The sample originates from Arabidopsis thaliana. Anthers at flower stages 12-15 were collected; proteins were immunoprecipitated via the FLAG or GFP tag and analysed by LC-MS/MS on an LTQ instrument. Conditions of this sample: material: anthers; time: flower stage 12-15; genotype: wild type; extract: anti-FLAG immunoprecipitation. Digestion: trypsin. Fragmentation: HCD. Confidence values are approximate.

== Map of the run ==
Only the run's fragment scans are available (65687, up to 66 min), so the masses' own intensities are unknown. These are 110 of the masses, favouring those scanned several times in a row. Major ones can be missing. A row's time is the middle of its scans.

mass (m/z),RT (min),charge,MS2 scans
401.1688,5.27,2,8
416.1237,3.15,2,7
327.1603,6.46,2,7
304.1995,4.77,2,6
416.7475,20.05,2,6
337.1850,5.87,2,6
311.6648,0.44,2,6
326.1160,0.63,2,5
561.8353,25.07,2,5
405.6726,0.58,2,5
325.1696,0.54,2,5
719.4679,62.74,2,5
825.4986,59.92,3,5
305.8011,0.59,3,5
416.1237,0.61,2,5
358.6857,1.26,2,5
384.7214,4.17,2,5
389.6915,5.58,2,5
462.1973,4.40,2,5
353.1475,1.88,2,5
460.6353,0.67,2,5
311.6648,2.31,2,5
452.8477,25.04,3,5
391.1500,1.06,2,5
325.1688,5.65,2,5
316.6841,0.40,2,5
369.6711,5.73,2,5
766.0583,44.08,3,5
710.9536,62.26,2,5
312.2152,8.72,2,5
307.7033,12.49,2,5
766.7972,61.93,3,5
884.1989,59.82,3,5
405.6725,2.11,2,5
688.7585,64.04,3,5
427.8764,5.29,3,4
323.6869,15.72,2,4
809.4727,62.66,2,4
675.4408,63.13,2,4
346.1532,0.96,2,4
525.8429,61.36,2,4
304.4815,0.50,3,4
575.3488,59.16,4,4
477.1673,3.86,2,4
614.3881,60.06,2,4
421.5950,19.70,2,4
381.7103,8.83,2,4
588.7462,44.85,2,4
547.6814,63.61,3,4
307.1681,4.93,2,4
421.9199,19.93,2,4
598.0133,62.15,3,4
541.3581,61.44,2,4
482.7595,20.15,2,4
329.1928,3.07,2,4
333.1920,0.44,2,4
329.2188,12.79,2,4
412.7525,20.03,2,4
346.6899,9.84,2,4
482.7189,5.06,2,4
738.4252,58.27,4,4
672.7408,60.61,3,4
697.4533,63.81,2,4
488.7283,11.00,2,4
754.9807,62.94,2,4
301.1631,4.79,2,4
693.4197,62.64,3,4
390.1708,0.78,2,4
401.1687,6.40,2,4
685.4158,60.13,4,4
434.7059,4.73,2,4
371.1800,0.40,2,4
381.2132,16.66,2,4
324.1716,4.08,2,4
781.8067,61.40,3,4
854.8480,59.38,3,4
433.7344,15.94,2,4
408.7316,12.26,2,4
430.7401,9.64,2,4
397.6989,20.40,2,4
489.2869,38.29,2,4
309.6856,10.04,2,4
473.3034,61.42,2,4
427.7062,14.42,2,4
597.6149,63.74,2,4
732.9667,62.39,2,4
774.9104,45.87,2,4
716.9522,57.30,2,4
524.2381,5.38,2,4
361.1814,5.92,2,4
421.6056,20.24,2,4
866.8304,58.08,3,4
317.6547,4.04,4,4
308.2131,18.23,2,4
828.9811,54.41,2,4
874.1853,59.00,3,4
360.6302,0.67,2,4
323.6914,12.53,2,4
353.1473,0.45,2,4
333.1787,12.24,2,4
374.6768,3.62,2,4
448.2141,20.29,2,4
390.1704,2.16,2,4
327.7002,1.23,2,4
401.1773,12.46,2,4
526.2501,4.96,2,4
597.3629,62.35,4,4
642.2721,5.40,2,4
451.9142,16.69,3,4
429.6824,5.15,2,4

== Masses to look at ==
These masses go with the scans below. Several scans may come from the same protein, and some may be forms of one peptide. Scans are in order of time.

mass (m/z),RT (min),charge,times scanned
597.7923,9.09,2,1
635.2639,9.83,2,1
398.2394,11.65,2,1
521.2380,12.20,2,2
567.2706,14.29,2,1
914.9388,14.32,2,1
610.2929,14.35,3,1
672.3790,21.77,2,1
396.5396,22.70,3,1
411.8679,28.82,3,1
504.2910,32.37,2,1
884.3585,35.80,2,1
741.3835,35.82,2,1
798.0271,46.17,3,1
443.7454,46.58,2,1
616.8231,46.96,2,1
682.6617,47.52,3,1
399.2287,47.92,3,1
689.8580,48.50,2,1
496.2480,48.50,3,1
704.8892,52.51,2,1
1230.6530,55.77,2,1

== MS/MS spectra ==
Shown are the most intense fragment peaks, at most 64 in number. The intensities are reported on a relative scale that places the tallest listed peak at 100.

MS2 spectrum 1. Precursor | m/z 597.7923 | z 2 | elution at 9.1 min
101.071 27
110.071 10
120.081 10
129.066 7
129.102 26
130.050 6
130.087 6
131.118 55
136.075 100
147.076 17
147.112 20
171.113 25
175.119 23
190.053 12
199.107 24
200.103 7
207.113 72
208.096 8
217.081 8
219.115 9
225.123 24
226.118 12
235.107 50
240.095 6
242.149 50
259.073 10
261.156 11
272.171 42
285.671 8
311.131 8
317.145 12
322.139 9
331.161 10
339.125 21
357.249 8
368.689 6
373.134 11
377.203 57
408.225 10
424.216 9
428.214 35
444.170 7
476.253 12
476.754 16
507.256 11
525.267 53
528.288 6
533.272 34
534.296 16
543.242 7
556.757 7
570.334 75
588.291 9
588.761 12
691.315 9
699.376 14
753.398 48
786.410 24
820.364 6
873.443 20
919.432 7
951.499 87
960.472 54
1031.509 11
Assignment: YASSSEPAQVR
Confidence in the match: 99%
Marked peaks: imm. Y at 136.08 | y5+ at 570.33 | a2+ at 207.11 | y9+ at 960.47 | b2+ at 235.11 | y8-H2O++ at 428.21 | imm. Q at 101.07 | y7+ at 786.41 | y1+ at 175.12 | y8+ at 873.44 | y6+ at 699.38 | y10+ at 1031.51 | y10-H2O++ at 507.26 | b3+ at 322.14 | y5++ at 285.67

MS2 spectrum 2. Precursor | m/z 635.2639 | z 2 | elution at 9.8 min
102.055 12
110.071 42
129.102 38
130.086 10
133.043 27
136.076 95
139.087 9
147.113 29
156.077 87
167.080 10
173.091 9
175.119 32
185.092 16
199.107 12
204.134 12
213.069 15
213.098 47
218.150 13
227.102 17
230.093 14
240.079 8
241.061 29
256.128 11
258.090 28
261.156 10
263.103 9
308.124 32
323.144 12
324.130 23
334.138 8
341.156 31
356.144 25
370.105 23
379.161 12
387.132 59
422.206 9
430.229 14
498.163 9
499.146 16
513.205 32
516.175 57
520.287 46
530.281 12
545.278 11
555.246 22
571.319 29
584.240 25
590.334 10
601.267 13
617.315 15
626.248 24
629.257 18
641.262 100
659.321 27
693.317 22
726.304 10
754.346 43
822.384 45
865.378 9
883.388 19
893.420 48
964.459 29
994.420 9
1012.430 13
Assignment: C[Carbamidomethyl]PEEIGAGDQGH
Confidence in the match: 99%
Marked peaks: y7+ at 641.26 | y1+ at 156.08 | b3+ at 387.13 | b4+ at 516.18 | y2+ at 213.10 | y8+ at 754.35 | imm. H at 110.07 | y5+ at 513.21 | y3+ at 341.16 | b2+ at 258.09 | a1+ at 133.04 | y6+ at 584.24 | internal PEE at 356.14 | y3-NH3+ at 324.13 | y11++ at 555.25 | y9+ at 883.39 | b5+ at 629.26 | internal PE at 227.10 | a2+ at 230.09 | a5+ at 601.27 | y10+ at 1012.43 | imm. E at 102.06 | y3-H2O+ at 323.14 | internal PE-CO at 199.11 | b4-H2O+ at 498.16 | y10-H2O+ at 994.42 | y9-H2O+ at 865.38 | b2-H2O+ at 240.08

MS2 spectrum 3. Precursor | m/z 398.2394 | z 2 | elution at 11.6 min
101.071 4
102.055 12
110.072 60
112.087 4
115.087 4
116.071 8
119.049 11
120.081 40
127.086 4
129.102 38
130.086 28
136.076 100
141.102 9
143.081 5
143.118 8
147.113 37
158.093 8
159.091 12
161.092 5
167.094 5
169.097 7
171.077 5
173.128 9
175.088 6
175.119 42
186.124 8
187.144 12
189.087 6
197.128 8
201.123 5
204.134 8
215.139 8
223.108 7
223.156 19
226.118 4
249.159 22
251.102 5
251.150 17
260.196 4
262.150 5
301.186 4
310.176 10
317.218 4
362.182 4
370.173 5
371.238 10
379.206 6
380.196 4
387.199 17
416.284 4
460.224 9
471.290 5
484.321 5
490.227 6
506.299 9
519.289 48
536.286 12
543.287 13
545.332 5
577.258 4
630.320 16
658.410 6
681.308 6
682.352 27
Assignment: HIEVGIK
Confidence in the match: 99%
Marked peaks: imm. H at 110.07 | y1-H2O+ at 129.10 | y1+ at 147.11 | y1-NH3+ at 130.09 | a2+ at 223.16 | b2+ at 251.15 | b5+ at 536.29 | imm. E at 102.06 | y6+ at 658.41 | y5+ at 545.33 | y3+ at 317.22 | y2+ at 260.20 | y4+ at 416.28 | b3-H2O+ at 362.18 | b3+ at 380.20

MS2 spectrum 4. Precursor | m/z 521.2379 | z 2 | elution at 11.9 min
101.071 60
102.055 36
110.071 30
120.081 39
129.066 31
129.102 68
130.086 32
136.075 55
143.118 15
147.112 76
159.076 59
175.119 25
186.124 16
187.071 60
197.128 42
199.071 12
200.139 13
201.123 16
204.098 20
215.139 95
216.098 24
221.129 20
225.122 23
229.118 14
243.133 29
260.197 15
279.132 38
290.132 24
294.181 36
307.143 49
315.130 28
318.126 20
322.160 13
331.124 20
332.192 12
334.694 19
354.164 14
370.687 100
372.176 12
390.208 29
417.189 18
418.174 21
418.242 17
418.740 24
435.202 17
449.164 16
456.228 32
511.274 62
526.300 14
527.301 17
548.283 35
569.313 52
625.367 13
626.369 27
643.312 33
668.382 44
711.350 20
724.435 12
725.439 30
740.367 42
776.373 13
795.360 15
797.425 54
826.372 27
Assignment: TNDYLQC[Carbamidomethyl]K
Confidence in the match: 99%
Marked peaks: y1+ at 147.11 | y1-H2O+ at 129.10 | imm. Q at 101.07 | imm. Y at 136.08 | y2+ at 307.14 | y4+ at 548.28 | y1-NH3+ at 130.09 | y6+ at 826.37 | b2+ at 216.10 | y3-NH3+ at 418.17 | y5+ at 711.35 | b3+ at 331.12 | y3-H2O+ at 417.19 | y3+ at 435.20 | b2-NH3+ at 199.07
Apparently also in the isolation window: DAQVVHELK (2+), giving b2+ at 187.07 | y2+ at 260.20 | b3+ at 315.13 | y4+ at 526.30 | y5+ at 625.37 | y6+ at 724.44

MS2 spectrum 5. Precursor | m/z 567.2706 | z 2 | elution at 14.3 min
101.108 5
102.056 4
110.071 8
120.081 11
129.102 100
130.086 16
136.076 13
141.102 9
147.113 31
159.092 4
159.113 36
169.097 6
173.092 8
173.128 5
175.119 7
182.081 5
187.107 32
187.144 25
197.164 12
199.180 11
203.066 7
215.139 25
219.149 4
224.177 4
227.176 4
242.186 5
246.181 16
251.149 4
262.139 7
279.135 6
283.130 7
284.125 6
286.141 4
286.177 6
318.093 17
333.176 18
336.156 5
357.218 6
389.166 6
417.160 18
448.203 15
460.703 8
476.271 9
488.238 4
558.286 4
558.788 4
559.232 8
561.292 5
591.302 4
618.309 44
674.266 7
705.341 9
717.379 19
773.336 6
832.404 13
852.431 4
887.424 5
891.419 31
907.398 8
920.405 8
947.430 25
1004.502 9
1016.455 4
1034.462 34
Assignment: VSDDVGLDADK
Confidence in the match: 99%
Marked peaks: y1-H2O+ at 129.10 | y6+ at 618.31 | a2+ at 159.11 | y10+ at 1034.46 | b2+ at 187.11 | y1+ at 147.11 | y9+ at 947.43 | y7+ at 717.38 | b4+ at 417.16 | y3+ at 333.18 | internal SDD at 318.09 | y1-NH3+ at 130.09 | y4+ at 448.20 | y8+ at 832.40 | y2+ at 262.14 | internal SD at 203.07 | b2-H2O+ at 169.10 | b3-H2O+ at 284.13 | a4+ at 389.17 | y5+ at 561.29 | imm. K at 101.11 | internal GLD at 286.14 | y10-H2O+ at 1016.46

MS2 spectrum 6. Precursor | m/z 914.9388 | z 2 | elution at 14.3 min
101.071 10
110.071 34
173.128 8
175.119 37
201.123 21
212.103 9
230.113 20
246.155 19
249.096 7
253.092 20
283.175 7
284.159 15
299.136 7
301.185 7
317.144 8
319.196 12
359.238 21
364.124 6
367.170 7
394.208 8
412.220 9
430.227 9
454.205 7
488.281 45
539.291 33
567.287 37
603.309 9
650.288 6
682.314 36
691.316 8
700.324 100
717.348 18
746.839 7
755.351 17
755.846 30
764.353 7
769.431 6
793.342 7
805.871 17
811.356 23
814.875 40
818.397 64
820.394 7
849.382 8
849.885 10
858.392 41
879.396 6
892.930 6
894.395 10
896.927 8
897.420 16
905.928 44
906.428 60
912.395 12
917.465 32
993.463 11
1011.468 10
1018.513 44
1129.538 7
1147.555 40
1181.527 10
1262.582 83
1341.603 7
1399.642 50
Assignment: ISTQHDETVTNDEIAR
Confidence in the match: 99%
Marked peaks: y12++ at 700.32 | y11+ at 1262.58 | y7+ at 818.40 | precursor-NH3++ at 906.43 | y12+ at 1399.64 | y4+ at 488.28 | y9+ at 1018.51 | precursor-H2O++ at 905.93 | y15++ at 858.39 | y10+ at 1147.56 | y14++ at 814.88 | y1+ at 175.12 | b5+ at 567.29 | b6+ at 682.31 | imm. H at 110.07 | a5+ at 539.29 | y8+ at 917.47 | y13-NH3++ at 755.85 | b7+ at 811.36 | y3+ at 359.24 | b2+ at 201.12 | internal HD at 253.09 | internal TQ at 230.11 | y2+ at 246.16 | y6+ at 717.35 | y13-H2O++ at 755.35 | y14-H2O++ at 805.87 | b3-H2O+ at 284.16 | b8+ at 912.40 | b9-H2O+ at 993.46 | y15-NH3++ at 849.89 | imm. Q at 101.07 | b9+ at 1011.47 | b8-H2O+ at 894.40 | y5+ at 603.31 | internal TQ-H2O at 212.10 | b4-H2O+ at 412.22 | b4+ at 430.23 | y15-H2O++ at 849.38 | internal STQ at 317.14 | a2+ at 173.13 | y12-H2O++ at 691.32 | internal TQH at 367.17 | internal STQH at 454.21 | b7-H2O+ at 793.34 | y10-H2O+ at 1129.54 | internal STQ-H2O at 299.14 | y13++ at 764.35

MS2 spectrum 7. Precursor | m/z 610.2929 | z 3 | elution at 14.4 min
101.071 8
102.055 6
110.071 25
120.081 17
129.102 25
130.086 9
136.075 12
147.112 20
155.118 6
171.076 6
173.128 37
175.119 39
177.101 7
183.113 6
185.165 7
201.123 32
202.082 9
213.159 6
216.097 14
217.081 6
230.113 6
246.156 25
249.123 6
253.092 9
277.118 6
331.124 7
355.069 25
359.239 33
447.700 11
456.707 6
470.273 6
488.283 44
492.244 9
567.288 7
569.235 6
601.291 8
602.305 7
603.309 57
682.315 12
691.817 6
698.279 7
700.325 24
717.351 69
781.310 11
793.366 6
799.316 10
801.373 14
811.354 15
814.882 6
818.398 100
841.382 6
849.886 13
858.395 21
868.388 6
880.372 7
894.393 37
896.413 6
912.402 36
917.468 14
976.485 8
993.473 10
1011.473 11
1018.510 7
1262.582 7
Same neutral mass as scan 6, at another charge and at about the same time. Shared peaks include that scan's y6+, y7+, y8+, y9+, y11+, y12++, y14++ and y15++.
Assignment: ISTQHDETVTNDEIAR
Confidence in the match: 99%
Marked peaks: y7+ at 818.40 | y6+ at 717.35 | y5+ at 603.31 | y4+ at 488.28 | y1+ at 175.12 | b8-H2O+ at 894.39 | a2+ at 173.13 | b8+ at 912.40 | y3+ at 359.24 | b2+ at 201.12 | y2+ at 246.16 | imm. H at 110.07 | y12++ at 700.33 | y15++ at 858.40 | b7+ at 811.35 | y7-NH3+ at 801.37 | y8+ at 917.47 | internal TN at 216.10 | y15-NH3++ at 849.89 | b6+ at 682.32 | b8-H2O++ at 447.70 | b9+ at 1011.47 | internal HD at 253.09 | imm. Q at 101.07 | y9+ at 1018.51 | internal TND at 331.12 | y11+ at 1262.58 | b5+ at 567.29 | b2-H2O+ at 183.11 | y4-H2O+ at 470.27 | y14++ at 814.88 | b8++ at 456.71 | internal TQ at 230.11 | imm. E at 102.06 | y12-NH3++ at 691.82

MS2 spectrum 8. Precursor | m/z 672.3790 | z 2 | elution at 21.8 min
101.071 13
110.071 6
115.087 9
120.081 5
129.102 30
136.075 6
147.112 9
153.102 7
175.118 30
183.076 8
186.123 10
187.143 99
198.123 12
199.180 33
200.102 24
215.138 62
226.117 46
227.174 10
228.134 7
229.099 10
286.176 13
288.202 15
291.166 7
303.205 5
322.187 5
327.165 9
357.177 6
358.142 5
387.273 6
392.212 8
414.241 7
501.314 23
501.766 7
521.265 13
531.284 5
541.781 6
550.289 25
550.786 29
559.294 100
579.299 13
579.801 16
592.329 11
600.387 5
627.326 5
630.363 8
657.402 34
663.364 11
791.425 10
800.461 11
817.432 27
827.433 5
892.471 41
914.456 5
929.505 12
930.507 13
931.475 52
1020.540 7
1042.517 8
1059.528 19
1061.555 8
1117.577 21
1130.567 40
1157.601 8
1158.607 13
Assignment: LLPQTQASLTGSK
Confidence in the match: 99%
Marked peaks: y11++ at 559.29 | y9+ at 892.47 | a2+ at 199.18 | y1-H2O+ at 129.10 | y11-NH3++ at 550.79 | y11-H2O++ at 550.29 | y11+ at 1117.58 | imm. Q at 101.07 | y7+ at 663.36 | y6+ at 592.33 | b2+ at 227.17 | y8+ at 791.43 | internal PQT at 327.17 | y1+ at 147.11 | y4+ at 392.21 | y3+ at 291.17 | y10-H2O++ at 501.77
Apparently also in the isolation window: TLAQNC[Carbamidomethyl]GVNVIR (2+), giving y1+ at 175.12 | b2+ at 215.14 | b3+ at 286.18 | y2+ at 288.20 | y3+ at 387.27 | y4+ at 501.31 | y6+ at 657.40 | y7+ at 817.43 | y8+ at 931.48 | y9+ at 1059.53 | y10+ at 1130.57

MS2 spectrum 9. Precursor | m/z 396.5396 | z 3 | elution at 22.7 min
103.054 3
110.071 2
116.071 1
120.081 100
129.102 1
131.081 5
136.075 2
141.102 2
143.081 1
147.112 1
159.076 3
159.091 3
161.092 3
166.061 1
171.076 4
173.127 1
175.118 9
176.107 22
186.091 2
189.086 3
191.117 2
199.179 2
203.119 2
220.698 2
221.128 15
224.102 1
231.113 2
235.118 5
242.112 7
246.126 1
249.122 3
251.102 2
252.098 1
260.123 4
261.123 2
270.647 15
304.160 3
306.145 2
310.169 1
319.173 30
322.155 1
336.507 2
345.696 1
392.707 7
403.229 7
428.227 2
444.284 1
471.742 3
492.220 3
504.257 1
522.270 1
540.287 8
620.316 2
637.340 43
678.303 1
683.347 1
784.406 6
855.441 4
Assignment: AANQSPKSASQV
Confidence in the match: 35%
Competing matches: none of these (65%)
Marked peaks: b8++ at 392.71 | b8+ at 784.41 | b9+ at 855.44 | b10++ at 471.74 | b9++ at 428.23 | b2+ at 143.08

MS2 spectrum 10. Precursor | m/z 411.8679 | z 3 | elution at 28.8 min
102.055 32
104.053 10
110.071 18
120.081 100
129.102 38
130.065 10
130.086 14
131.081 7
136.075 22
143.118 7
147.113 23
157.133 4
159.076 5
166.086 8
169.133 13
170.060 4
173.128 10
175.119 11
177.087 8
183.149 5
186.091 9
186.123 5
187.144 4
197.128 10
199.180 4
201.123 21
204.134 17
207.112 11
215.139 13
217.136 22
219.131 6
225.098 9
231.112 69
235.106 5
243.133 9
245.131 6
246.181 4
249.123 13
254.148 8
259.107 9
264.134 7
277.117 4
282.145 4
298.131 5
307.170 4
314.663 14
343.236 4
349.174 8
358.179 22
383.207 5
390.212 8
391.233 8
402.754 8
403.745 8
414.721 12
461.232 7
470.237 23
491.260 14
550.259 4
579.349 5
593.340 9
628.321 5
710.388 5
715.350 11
Assignment: EFELSHTWGK
Confidence in the match: 99%
Marked peaks: imm. F at 120.08 | y1-H2O+ at 129.10 | a1+ at 102.06 | y8-H2O++ at 470.24 | y1+ at 147.11 | y6++ at 358.18 | internal LS at 201.12 | imm. H at 110.07 | y2+ at 204.13 | y1-NH3+ at 130.09 | y4+ at 491.26 | y5++ at 314.66 | a2+ at 249.12 | internal EL-CO at 215.14 | y7++ at 414.72 | y6+ at 715.35 | internal LS-CO at 173.13 | internal SH at 225.10 | b2-H2O+ at 259.11 | internal EL at 243.13 | y3+ at 390.21 | y6-H2O++ at 349.17 | y5+ at 628.32 | y2-H2O+ at 186.12 | b2+ at 277.12

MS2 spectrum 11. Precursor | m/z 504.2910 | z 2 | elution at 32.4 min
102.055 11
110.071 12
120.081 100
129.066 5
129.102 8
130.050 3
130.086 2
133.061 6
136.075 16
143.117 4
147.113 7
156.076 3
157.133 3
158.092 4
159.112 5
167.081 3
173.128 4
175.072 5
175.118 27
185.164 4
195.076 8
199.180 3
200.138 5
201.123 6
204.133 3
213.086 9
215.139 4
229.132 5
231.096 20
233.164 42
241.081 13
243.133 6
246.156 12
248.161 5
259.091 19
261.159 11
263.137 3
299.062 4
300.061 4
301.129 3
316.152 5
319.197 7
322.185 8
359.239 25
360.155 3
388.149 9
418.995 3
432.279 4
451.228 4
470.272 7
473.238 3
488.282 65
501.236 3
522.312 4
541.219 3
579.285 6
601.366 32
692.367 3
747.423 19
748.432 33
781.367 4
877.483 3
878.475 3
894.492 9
Assignment: IFSDIIATK
Confidence in the match: 99%
Marked peaks: imm. F at 120.08 | a2+ at 233.16 | y7+ at 747.42 | b2+ at 261.16 | y8+ at 894.49 | y6-NH3++ at 322.19 | y1-H2O+ at 129.10 | y1+ at 147.11 | y3+ at 319.20 | internal SDI at 316.15 | y2+ at 248.16 | y4+ at 432.28 | y1-NH3+ at 130.09
Apparently also in the isolation window: DSEYHSVIQEFR (3+), giving y1+ at 175.12 | y3+ at 451.23 | y4+ at 579.29 | y5+ at 692.37 | y7+ at 878.48

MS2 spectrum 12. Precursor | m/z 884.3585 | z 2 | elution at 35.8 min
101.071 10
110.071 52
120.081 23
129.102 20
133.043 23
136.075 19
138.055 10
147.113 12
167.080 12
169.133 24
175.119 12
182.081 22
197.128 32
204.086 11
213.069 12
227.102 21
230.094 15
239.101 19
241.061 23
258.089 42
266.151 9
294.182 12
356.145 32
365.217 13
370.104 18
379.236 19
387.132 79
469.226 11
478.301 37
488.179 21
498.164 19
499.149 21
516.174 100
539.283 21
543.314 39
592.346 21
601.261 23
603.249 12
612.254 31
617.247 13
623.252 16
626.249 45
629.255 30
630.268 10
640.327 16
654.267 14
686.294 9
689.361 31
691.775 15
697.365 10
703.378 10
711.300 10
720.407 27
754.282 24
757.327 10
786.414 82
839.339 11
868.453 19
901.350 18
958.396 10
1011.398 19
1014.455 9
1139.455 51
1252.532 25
Relative to scan 2, the neutral mass is about 498.19 Da heavier. The peaks in common include scan 2's b2+, b3+, b4+ and b5+. Moved by the same mass: that scan's y1+ to 654.27 (y5+ here), y2+ to 711.30 (y6+ here), y3+ to 839.34 (y7+ here), y5+ to 1011.40 (y9+ here), y7+ to 1139.46 (y11+ here).
Assignment: C[Carbamidomethyl]PEEIGAGDQGHMFGY
Confidence in the match: 99%
Marked peaks: b4+ at 516.17 | b3+ at 387.13 | imm. H at 110.07 | y11+ at 1139.46 | b12++ at 626.25 | b2+ at 258.09 | internal PEE at 356.15 | b5+ at 629.26 | y12+ at 1252.53 | a5+ at 601.26 | imm. F at 120.08 | a1+ at 133.04 | y1+ at 182.08 | internal PE at 227.10 | a4+ at 488.18 | imm. Y at 136.08 | y2+ at 239.10 | b4-H2O+ at 498.16 | y9+ at 1011.40 | a2+ at 230.09 | b13++ at 691.78 | y5+ at 654.27 | b12-H2O++ at 617.25 | y7+ at 839.34 | internal PEEI at 469.23 | y6+ at 711.30 | b7+ at 757.33 | imm. Q at 101.07

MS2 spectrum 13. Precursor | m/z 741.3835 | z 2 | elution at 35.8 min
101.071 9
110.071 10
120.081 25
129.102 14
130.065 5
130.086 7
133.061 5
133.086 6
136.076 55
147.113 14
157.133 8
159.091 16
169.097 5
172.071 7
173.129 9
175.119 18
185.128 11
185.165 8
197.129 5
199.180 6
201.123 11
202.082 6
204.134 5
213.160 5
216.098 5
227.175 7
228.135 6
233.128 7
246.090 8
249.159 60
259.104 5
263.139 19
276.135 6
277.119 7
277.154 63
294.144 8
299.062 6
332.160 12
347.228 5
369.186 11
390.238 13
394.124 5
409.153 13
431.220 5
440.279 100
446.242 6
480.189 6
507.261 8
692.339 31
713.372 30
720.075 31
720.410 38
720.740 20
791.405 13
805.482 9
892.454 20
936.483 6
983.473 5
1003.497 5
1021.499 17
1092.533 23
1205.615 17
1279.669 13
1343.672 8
Assignment: YLLAETVGQC[Carbamidomethyl]SLK
Confidence in the match: 99%
Marked peaks: b2+ at 277.15 | a2+ at 249.16 | imm. Y at 136.08 | y6+ at 692.34 | y10+ at 1092.53 | y8+ at 892.45 | y9+ at 1021.50 | y11+ at 1205.62 | y1-H2O+ at 129.10 | y1+ at 147.11 | b3+ at 390.24 | y7+ at 791.41 | imm. Q at 101.07 | y4+ at 507.26 | y1-NH3+ at 130.09 | y3+ at 347.23

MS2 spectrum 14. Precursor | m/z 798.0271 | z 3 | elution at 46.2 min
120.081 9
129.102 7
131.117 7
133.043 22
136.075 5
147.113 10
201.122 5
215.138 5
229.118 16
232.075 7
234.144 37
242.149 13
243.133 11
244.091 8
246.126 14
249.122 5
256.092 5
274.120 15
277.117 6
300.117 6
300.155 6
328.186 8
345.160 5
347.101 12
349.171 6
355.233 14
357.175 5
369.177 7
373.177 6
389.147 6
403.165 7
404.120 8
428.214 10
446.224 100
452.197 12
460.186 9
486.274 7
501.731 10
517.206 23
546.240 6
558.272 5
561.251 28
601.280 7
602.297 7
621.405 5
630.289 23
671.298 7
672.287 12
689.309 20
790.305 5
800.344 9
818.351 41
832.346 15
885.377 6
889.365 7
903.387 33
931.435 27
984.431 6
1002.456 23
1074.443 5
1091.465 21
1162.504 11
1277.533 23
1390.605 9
Assignment: LC[Carbamidomethyl]DQISDAVLDAC[Carbamidomethyl]LEQDPDSK
Confidence in the match: 99%
Marked peaks: y4+ at 446.22 | y7+ at 818.35 | y2+ at 234.14 | b8+ at 903.39 | y5+ at 561.25 | y8+ at 931.44 | b4+ at 517.21 | b9+ at 1002.46 | b5+ at 630.29 | y11+ at 1277.53 | imm. C(cam) at 133.04 | y9+ at 1091.47 | y6+ at 689.31 | internal LD at 229.12 | b2+ at 274.12 | b7+ at 832.35 | a2+ at 246.13 | internal QI at 242.15 | y6-NH3+ at 672.29 | internal DAC[Carbamidomethyl] at 347.10 | internal LE at 243.13 | y10+ at 1162.50 | y4-H2O+ at 428.21 | y1+ at 147.11 | internal LDAC[Carbamidomethyl] at 460.19 | y7-H2O+ at 800.34 | y12+ at 1390.61 | internal DQ at 244.09 | internal VLD at 328.19 | internal C[Carbamidomethyl]DQ at 404.12 | a5+ at 602.30 | y1-H2O+ at 129.10 | internal AC[Carbamidomethyl] at 232.08 | y6-H2O+ at 671.30 | internal C[Carbamidomethyl]LE at 403.17 | internal PDS at 300.12 | y9++ at 546.24 | internal LDA at 300.16 | b8-H2O+ at 885.38 | b3+ at 389.15 | y3+ at 349.17 | internal LE-CO at 215.14 | y9-NH3+ at 1074.44 | internal DQI at 357.18 | y6++ at 345.16 | internal IS at 201.12

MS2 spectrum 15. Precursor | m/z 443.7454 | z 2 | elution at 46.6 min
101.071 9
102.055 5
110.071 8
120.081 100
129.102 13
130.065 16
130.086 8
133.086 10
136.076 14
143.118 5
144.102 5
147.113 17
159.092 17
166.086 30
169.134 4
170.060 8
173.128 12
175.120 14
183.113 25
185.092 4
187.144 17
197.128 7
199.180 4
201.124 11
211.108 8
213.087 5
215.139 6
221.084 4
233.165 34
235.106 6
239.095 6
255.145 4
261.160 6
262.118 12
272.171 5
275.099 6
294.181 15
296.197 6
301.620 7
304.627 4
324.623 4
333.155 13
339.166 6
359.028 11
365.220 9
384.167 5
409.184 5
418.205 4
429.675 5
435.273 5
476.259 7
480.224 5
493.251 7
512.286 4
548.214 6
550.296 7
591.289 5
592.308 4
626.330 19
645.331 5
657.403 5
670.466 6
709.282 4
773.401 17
Assignment: LFNFAFK
Confidence in the match: 99%
Marked peaks: imm. F at 120.08 | a2+ at 233.17 | y5+ at 626.33 | y1+ at 147.11 | y6+ at 773.40 | y2+ at 294.18 | y1-H2O+ at 129.10 | internal NFA at 333.16 | y3+ at 365.22 | y1-NH3+ at 130.09 | b2+ at 261.16 | internal FNFA at 480.22 | y4+ at 512.29

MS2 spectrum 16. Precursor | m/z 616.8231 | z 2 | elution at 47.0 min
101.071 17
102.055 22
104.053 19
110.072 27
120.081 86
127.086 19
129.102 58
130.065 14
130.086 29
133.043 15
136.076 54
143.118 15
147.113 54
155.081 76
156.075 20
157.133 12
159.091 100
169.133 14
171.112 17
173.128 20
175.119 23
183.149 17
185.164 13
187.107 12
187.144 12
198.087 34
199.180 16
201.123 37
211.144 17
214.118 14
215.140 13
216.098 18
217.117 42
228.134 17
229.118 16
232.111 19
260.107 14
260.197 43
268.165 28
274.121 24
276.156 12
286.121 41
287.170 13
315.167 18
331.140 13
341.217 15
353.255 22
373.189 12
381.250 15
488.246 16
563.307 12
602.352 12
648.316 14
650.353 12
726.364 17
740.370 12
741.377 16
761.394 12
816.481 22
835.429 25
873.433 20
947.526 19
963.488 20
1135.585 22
Assignment: PGMMTINLDLK
Confidence in the match: 99%
Marked peaks: b2+ at 155.08 | y1-H2O+ at 129.10 | y1+ at 147.11 | y2+ at 260.20 | b3+ at 286.12 | y1-NH3+ at 130.09 | y10+ at 1135.59 | y7+ at 816.48 | a2+ at 127.09 | y8+ at 947.53 | imm. M at 104.05 | internal INL at 341.22 | y5+ at 602.35

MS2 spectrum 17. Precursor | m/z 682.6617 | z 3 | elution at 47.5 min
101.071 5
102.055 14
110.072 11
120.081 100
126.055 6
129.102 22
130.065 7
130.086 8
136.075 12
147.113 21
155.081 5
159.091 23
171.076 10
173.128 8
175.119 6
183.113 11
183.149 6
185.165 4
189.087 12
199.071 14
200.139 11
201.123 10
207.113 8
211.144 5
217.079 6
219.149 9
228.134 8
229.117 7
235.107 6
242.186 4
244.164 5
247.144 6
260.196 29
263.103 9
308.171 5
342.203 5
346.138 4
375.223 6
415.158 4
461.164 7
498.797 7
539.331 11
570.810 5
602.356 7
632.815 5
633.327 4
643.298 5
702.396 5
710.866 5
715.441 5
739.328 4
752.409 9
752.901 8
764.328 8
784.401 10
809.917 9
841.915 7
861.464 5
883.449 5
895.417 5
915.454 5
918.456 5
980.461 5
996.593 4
Compared with scan 16, the neutral mass is about 813.33 Da heavier. Recurring here: scan 16's y1+, y2+ and y5+.
Assignment: ESFDFRPGM[Oxidation]M[Oxidation]TINLDLK
Confidence in the match: 98%
Marked peaks: imm. F at 120.08 | y2+ at 260.20 | y1-H2O+ at 129.10 | y1+ at 147.11 | a1+ at 102.06 | b2-H2O+ at 199.07 | a2+ at 189.09 | internal IN-CO at 200.14 | internal LD-CO at 201.12 | y13++ at 784.40 | internal FD at 263.10 | y14-CH4SO++ at 809.92 | internal IN at 228.13 | b6-H2O+ at 764.33 | y1-NH3+ at 130.09 | internal SF-CO at 207.11 | internal LD at 229.12 | y14++ at 841.92 | b4-H2O+ at 461.16 | y5+ at 602.36 | b2+ at 217.08 | internal SF at 235.11 | y3+ at 375.22 | y15-CH4SO++ at 883.45 | y6+ at 715.44 | y12++ at 710.87 | internal PG at 155.08 | internal LDL at 342.20 | y11++ at 632.82 | y15++ at 915.45 | b3-H2O+ at 346.14 | y2-H2O+ at 242.19

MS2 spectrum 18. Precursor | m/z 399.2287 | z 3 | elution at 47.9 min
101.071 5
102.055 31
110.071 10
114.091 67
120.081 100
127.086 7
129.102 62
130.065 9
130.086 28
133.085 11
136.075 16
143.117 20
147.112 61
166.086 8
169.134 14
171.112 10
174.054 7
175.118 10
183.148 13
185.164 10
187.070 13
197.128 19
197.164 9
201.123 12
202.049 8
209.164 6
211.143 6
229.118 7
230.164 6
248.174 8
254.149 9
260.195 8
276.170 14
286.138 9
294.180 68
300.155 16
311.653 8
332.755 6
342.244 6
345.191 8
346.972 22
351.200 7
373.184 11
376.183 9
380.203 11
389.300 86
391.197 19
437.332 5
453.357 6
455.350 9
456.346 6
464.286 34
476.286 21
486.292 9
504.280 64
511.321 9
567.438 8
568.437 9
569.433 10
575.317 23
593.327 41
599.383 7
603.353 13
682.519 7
Assignment: KFDLVEGIFK
Confidence in the match: 99%
Marked peaks: imm. F at 120.08 | y2+ at 294.18 | b4+ at 504.28 | y1-H2O+ at 129.10 | y1+ at 147.11 | y5+ at 593.33 | y4+ at 464.29 | imm. E at 102.06 | y1-NH3+ at 130.09 | y5-H2O+ at 575.32 | a4+ at 476.29 | internal GI-CO at 143.12 | b3+ at 391.20 | internal EGI at 300.16 | b2+ at 276.17 | internal EG at 187.07 | b5+ at 603.35 | internal DL-CO at 201.12 | b3-H2O+ at 373.18 | internal GI at 171.11 | internal FDL at 376.18 | internal VEG at 286.14 | a2+ at 248.17 | internal DL at 229.12

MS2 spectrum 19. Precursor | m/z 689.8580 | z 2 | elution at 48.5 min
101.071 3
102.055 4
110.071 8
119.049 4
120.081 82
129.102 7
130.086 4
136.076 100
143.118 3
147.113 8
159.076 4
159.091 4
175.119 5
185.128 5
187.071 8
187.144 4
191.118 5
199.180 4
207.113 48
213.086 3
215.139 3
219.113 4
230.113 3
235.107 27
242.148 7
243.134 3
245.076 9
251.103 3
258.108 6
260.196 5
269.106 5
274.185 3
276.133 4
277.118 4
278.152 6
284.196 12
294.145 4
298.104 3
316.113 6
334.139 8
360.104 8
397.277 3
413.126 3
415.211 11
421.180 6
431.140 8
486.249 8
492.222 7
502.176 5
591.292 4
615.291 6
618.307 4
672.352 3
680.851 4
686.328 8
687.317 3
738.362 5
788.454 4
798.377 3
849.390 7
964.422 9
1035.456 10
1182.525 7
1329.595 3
Assignment: QELEEVVEYLK
Confidence in the match: 45%
Competing matches: none of these (55%)
Marked peaks: imm. Y at 136.08 | y1+ at 147.11 | y1-H2O+ at 129.10 | b2+ at 258.11 | y2+ at 260.20 | imm. E at 102.06 | y1-NH3+ at 130.09 | precursor-H2O++ at 680.85 | a2+ at 230.11 | a1+ at 101.07
Apparently also in the isolation window: YAADEDAFFADYAEAHMK (3+), giving b2+ at 235.11 | y2+ at 278.15 | y3+ at 415.21 | y4+ at 486.25 | y5+ at 615.29 | y6+ at 686.33 | y7+ at 849.39 | y8+ at 964.42 | y9+ at 1035.46 | y10+ at 1182.53 | y11+ at 1329.60

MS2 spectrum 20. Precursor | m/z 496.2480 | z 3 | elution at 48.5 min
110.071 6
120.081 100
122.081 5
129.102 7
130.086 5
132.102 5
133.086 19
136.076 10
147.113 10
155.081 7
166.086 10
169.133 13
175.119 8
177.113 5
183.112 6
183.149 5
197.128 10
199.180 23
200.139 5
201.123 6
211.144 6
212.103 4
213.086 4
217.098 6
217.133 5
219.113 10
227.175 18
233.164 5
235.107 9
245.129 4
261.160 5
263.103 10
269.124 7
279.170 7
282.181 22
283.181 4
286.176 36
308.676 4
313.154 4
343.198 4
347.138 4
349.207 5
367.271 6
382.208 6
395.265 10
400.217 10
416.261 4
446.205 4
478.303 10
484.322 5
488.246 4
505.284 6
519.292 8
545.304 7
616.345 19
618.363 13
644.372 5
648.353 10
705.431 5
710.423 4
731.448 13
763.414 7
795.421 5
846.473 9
Assignment: TNMVM[Oxidation]VFGEITTK
Confidence in the match: 98%
Marked peaks: imm. F at 120.08 | y1+ at 147.11 | y6+ at 648.35 | y1-H2O+ at 129.10 | y7+ at 795.42 | y3+ at 349.21 | y1-NH3+ at 130.09 | b3+ at 347.14 | b4+ at 446.21

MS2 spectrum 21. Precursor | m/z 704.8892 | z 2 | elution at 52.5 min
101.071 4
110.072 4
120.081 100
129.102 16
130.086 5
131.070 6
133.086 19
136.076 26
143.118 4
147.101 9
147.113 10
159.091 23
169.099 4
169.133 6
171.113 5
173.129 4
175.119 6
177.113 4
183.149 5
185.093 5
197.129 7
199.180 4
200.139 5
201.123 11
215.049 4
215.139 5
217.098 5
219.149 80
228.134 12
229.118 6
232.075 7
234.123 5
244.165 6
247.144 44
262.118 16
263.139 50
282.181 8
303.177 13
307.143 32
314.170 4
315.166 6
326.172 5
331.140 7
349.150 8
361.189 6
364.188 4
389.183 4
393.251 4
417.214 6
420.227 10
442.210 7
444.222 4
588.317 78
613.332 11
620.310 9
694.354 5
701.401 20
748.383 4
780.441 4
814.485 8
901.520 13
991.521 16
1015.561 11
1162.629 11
Assignment: FVFNSLLPAIC[Carbamidomethyl]K
Confidence in the match: 99%
Marked peaks: imm. F at 120.08 | a2+ at 219.15 | y5+ at 588.32 | b2+ at 247.14 | y2+ at 307.14 | y6+ at 701.40 | internal FN at 262.12 | y1-H2O+ at 129.10 | y8+ at 901.52 | y10+ at 1162.63 | internal SL at 201.12 | y9+ at 1015.56 | y3+ at 420.23 | y1+ at 147.11 | internal LPA at 282.18 | internal FNS at 349.15 | y7+ at 814.49 | internal FNS-H2O at 331.14 | internal PAIC[Carbamidomethyl] at 442.21 | internal VFN at 361.19 | internal NSL at 315.17 | internal FN-CO at 234.12 | y1-NH3+ at 130.09 | internal SL-CO at 173.13

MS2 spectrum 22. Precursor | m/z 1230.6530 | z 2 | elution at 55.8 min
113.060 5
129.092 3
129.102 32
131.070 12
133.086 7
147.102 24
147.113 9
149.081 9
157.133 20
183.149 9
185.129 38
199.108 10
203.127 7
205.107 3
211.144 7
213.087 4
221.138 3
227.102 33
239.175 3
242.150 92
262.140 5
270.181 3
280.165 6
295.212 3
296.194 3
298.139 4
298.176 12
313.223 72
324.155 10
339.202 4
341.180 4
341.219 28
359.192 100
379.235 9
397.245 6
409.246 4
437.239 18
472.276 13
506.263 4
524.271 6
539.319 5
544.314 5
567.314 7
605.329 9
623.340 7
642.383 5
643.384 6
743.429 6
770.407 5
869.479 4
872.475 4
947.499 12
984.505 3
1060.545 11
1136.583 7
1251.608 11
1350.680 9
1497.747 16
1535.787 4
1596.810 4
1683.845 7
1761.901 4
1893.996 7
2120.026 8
Assignment: AIGVPEPLSVFVDTYETGLIPDK
Confidence in the match: 99%
Marked peaks: y3+ at 359.19 | b3+ at 242.15 | a4+ at 313.22 | b2+ at 185.13 | internal PE at 227.10 | y1-H2O+ at 129.10 | b4+ at 341.22 | a2+ at 157.13 | internal PEPL at 437.24 | y13+ at 1497.75 | y4+ at 472.28 | internal PLS at 298.18 | y17++ at 947.50 | y19++ at 1060.55 | y11+ at 1251.61 | internal PE-CO at 199.11 | internal PEP at 324.16 | y1+ at 147.11 | internal PL-CO at 183.15 | y12+ at 1350.68 | internal PL at 211.14 | y10+ at 1136.58 | y17+ at 1894.00 | y15+ at 1683.85 | b6+ at 567.31 | internal PEPLSV at 623.34 | y7+ at 743.43 | internal PLSV at 397.25 | internal PLS-H2O at 280.17 | internal PLSVFV at 643.38 | internal PEPLS at 524.27 | y2+ at 262.14 | y6+ at 642.38 | internal PLSVF at 544.31 | a6+ at 539.32 | y3-H2O+ at 341.18 | y14+ at 1596.81 | internal PD at 213.09 | y8+ at 872.48 | internal IGV at 270.18

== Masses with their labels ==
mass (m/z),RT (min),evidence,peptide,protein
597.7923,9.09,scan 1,YASSSEPAQVR,hypothetical protein (A0A7G2FK42)
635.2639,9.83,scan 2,C[Carbamidomethyl]PEEIGAGDQGH,SAM1
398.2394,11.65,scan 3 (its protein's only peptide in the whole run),HIEVGIK,Inositol 3-kinase (A0A7G2FNF0) (rests on one peptide)
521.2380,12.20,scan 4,TNDYLQC[Carbamidomethyl]K,At3g13160
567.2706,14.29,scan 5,VSDDVGLDADK,SAM1
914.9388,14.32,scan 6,ISTQHDETVTNDEIAR,SAM1 (or a close relative)
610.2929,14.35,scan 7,ISTQHDETVTNDEIAR,SAM1 (or a close relative)
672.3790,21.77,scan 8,LLPQTQASLTGSK,At1g58430
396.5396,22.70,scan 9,AANQSPKSASQV (only a guess),"HDT1, if the peptide is right"
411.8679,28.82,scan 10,EFELSHTWGK,HDT1
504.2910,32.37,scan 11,IFSDIIATK,At1g58430 (or a close relative)
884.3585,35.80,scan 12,C[Carbamidomethyl]PEEIGAGDQGHMFGY,SAM1
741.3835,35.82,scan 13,YLLAETVGQC[Carbamidomethyl]SLK,hypothetical protein (A0A7G2FK42)
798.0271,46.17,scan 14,LC[Carbamidomethyl]DQISDAVLDAC[Carbamidomethyl]LEQDPDSK,SAM1 (or a close relative)
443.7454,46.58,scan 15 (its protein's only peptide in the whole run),LFNFAFK,LACS3 (rests on one peptide)
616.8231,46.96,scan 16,PGMMTINLDLK,SAM1 (or a close relative)
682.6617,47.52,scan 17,ESFDFRPGM[Oxidation]M[Oxidation]TINLDLK,SAM1
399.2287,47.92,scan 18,KFDLVEGIFK,At3g13160
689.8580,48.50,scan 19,QELEEVVEYLK (only a guess),"hypothetical protein (A0A7G2FK42), if the peptide is right"
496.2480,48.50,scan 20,TNMVM[Oxidation]VFGEITTK,SAM1 (or a close relative)
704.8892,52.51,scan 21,FVFNSLLPAIC[Carbamidomethyl]K,At3g13160
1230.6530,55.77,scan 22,AIGVPEPLSVFVDTYETGLIPDK,SAM1

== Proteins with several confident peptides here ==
- Scans 1 and 13: 2 peptides of hypothetical protein (AT9943_LOCUS22042, A0A7G2FK42). These scans cover residues 75-85 and 179-191 of its 1183 residues. Scan 19 may belong here too.
- Scans 2, 5, 6, 7, 12, 14, 16, 17, 20 and 22: 9 peptides of S-adenosylmethionine synthase 1 (SAM1, P23686). These scans cover residues 19-39, 48-60, 79-89, 114-129, 193-208, 309-331 and 339-355 of its 393 residues. 4 of the peptides could also come from a close relative.
- Scans 4, 18 and 21: 3 peptides of Small ribosomal subunit protein mS79 (rPPR3b) (At3g13160, Q9LK57). These scans cover residues 156-165, 318-329 and 380-387 of its 394 residues.
- Scans 8 and 11: 2 peptides of GDSL esterase/lipase At1g58430 (At1g58430, Q9C648). These scans cover residues 82-90 and 264-276 of its 360 residues. 1 of the peptides could also come from a close relative.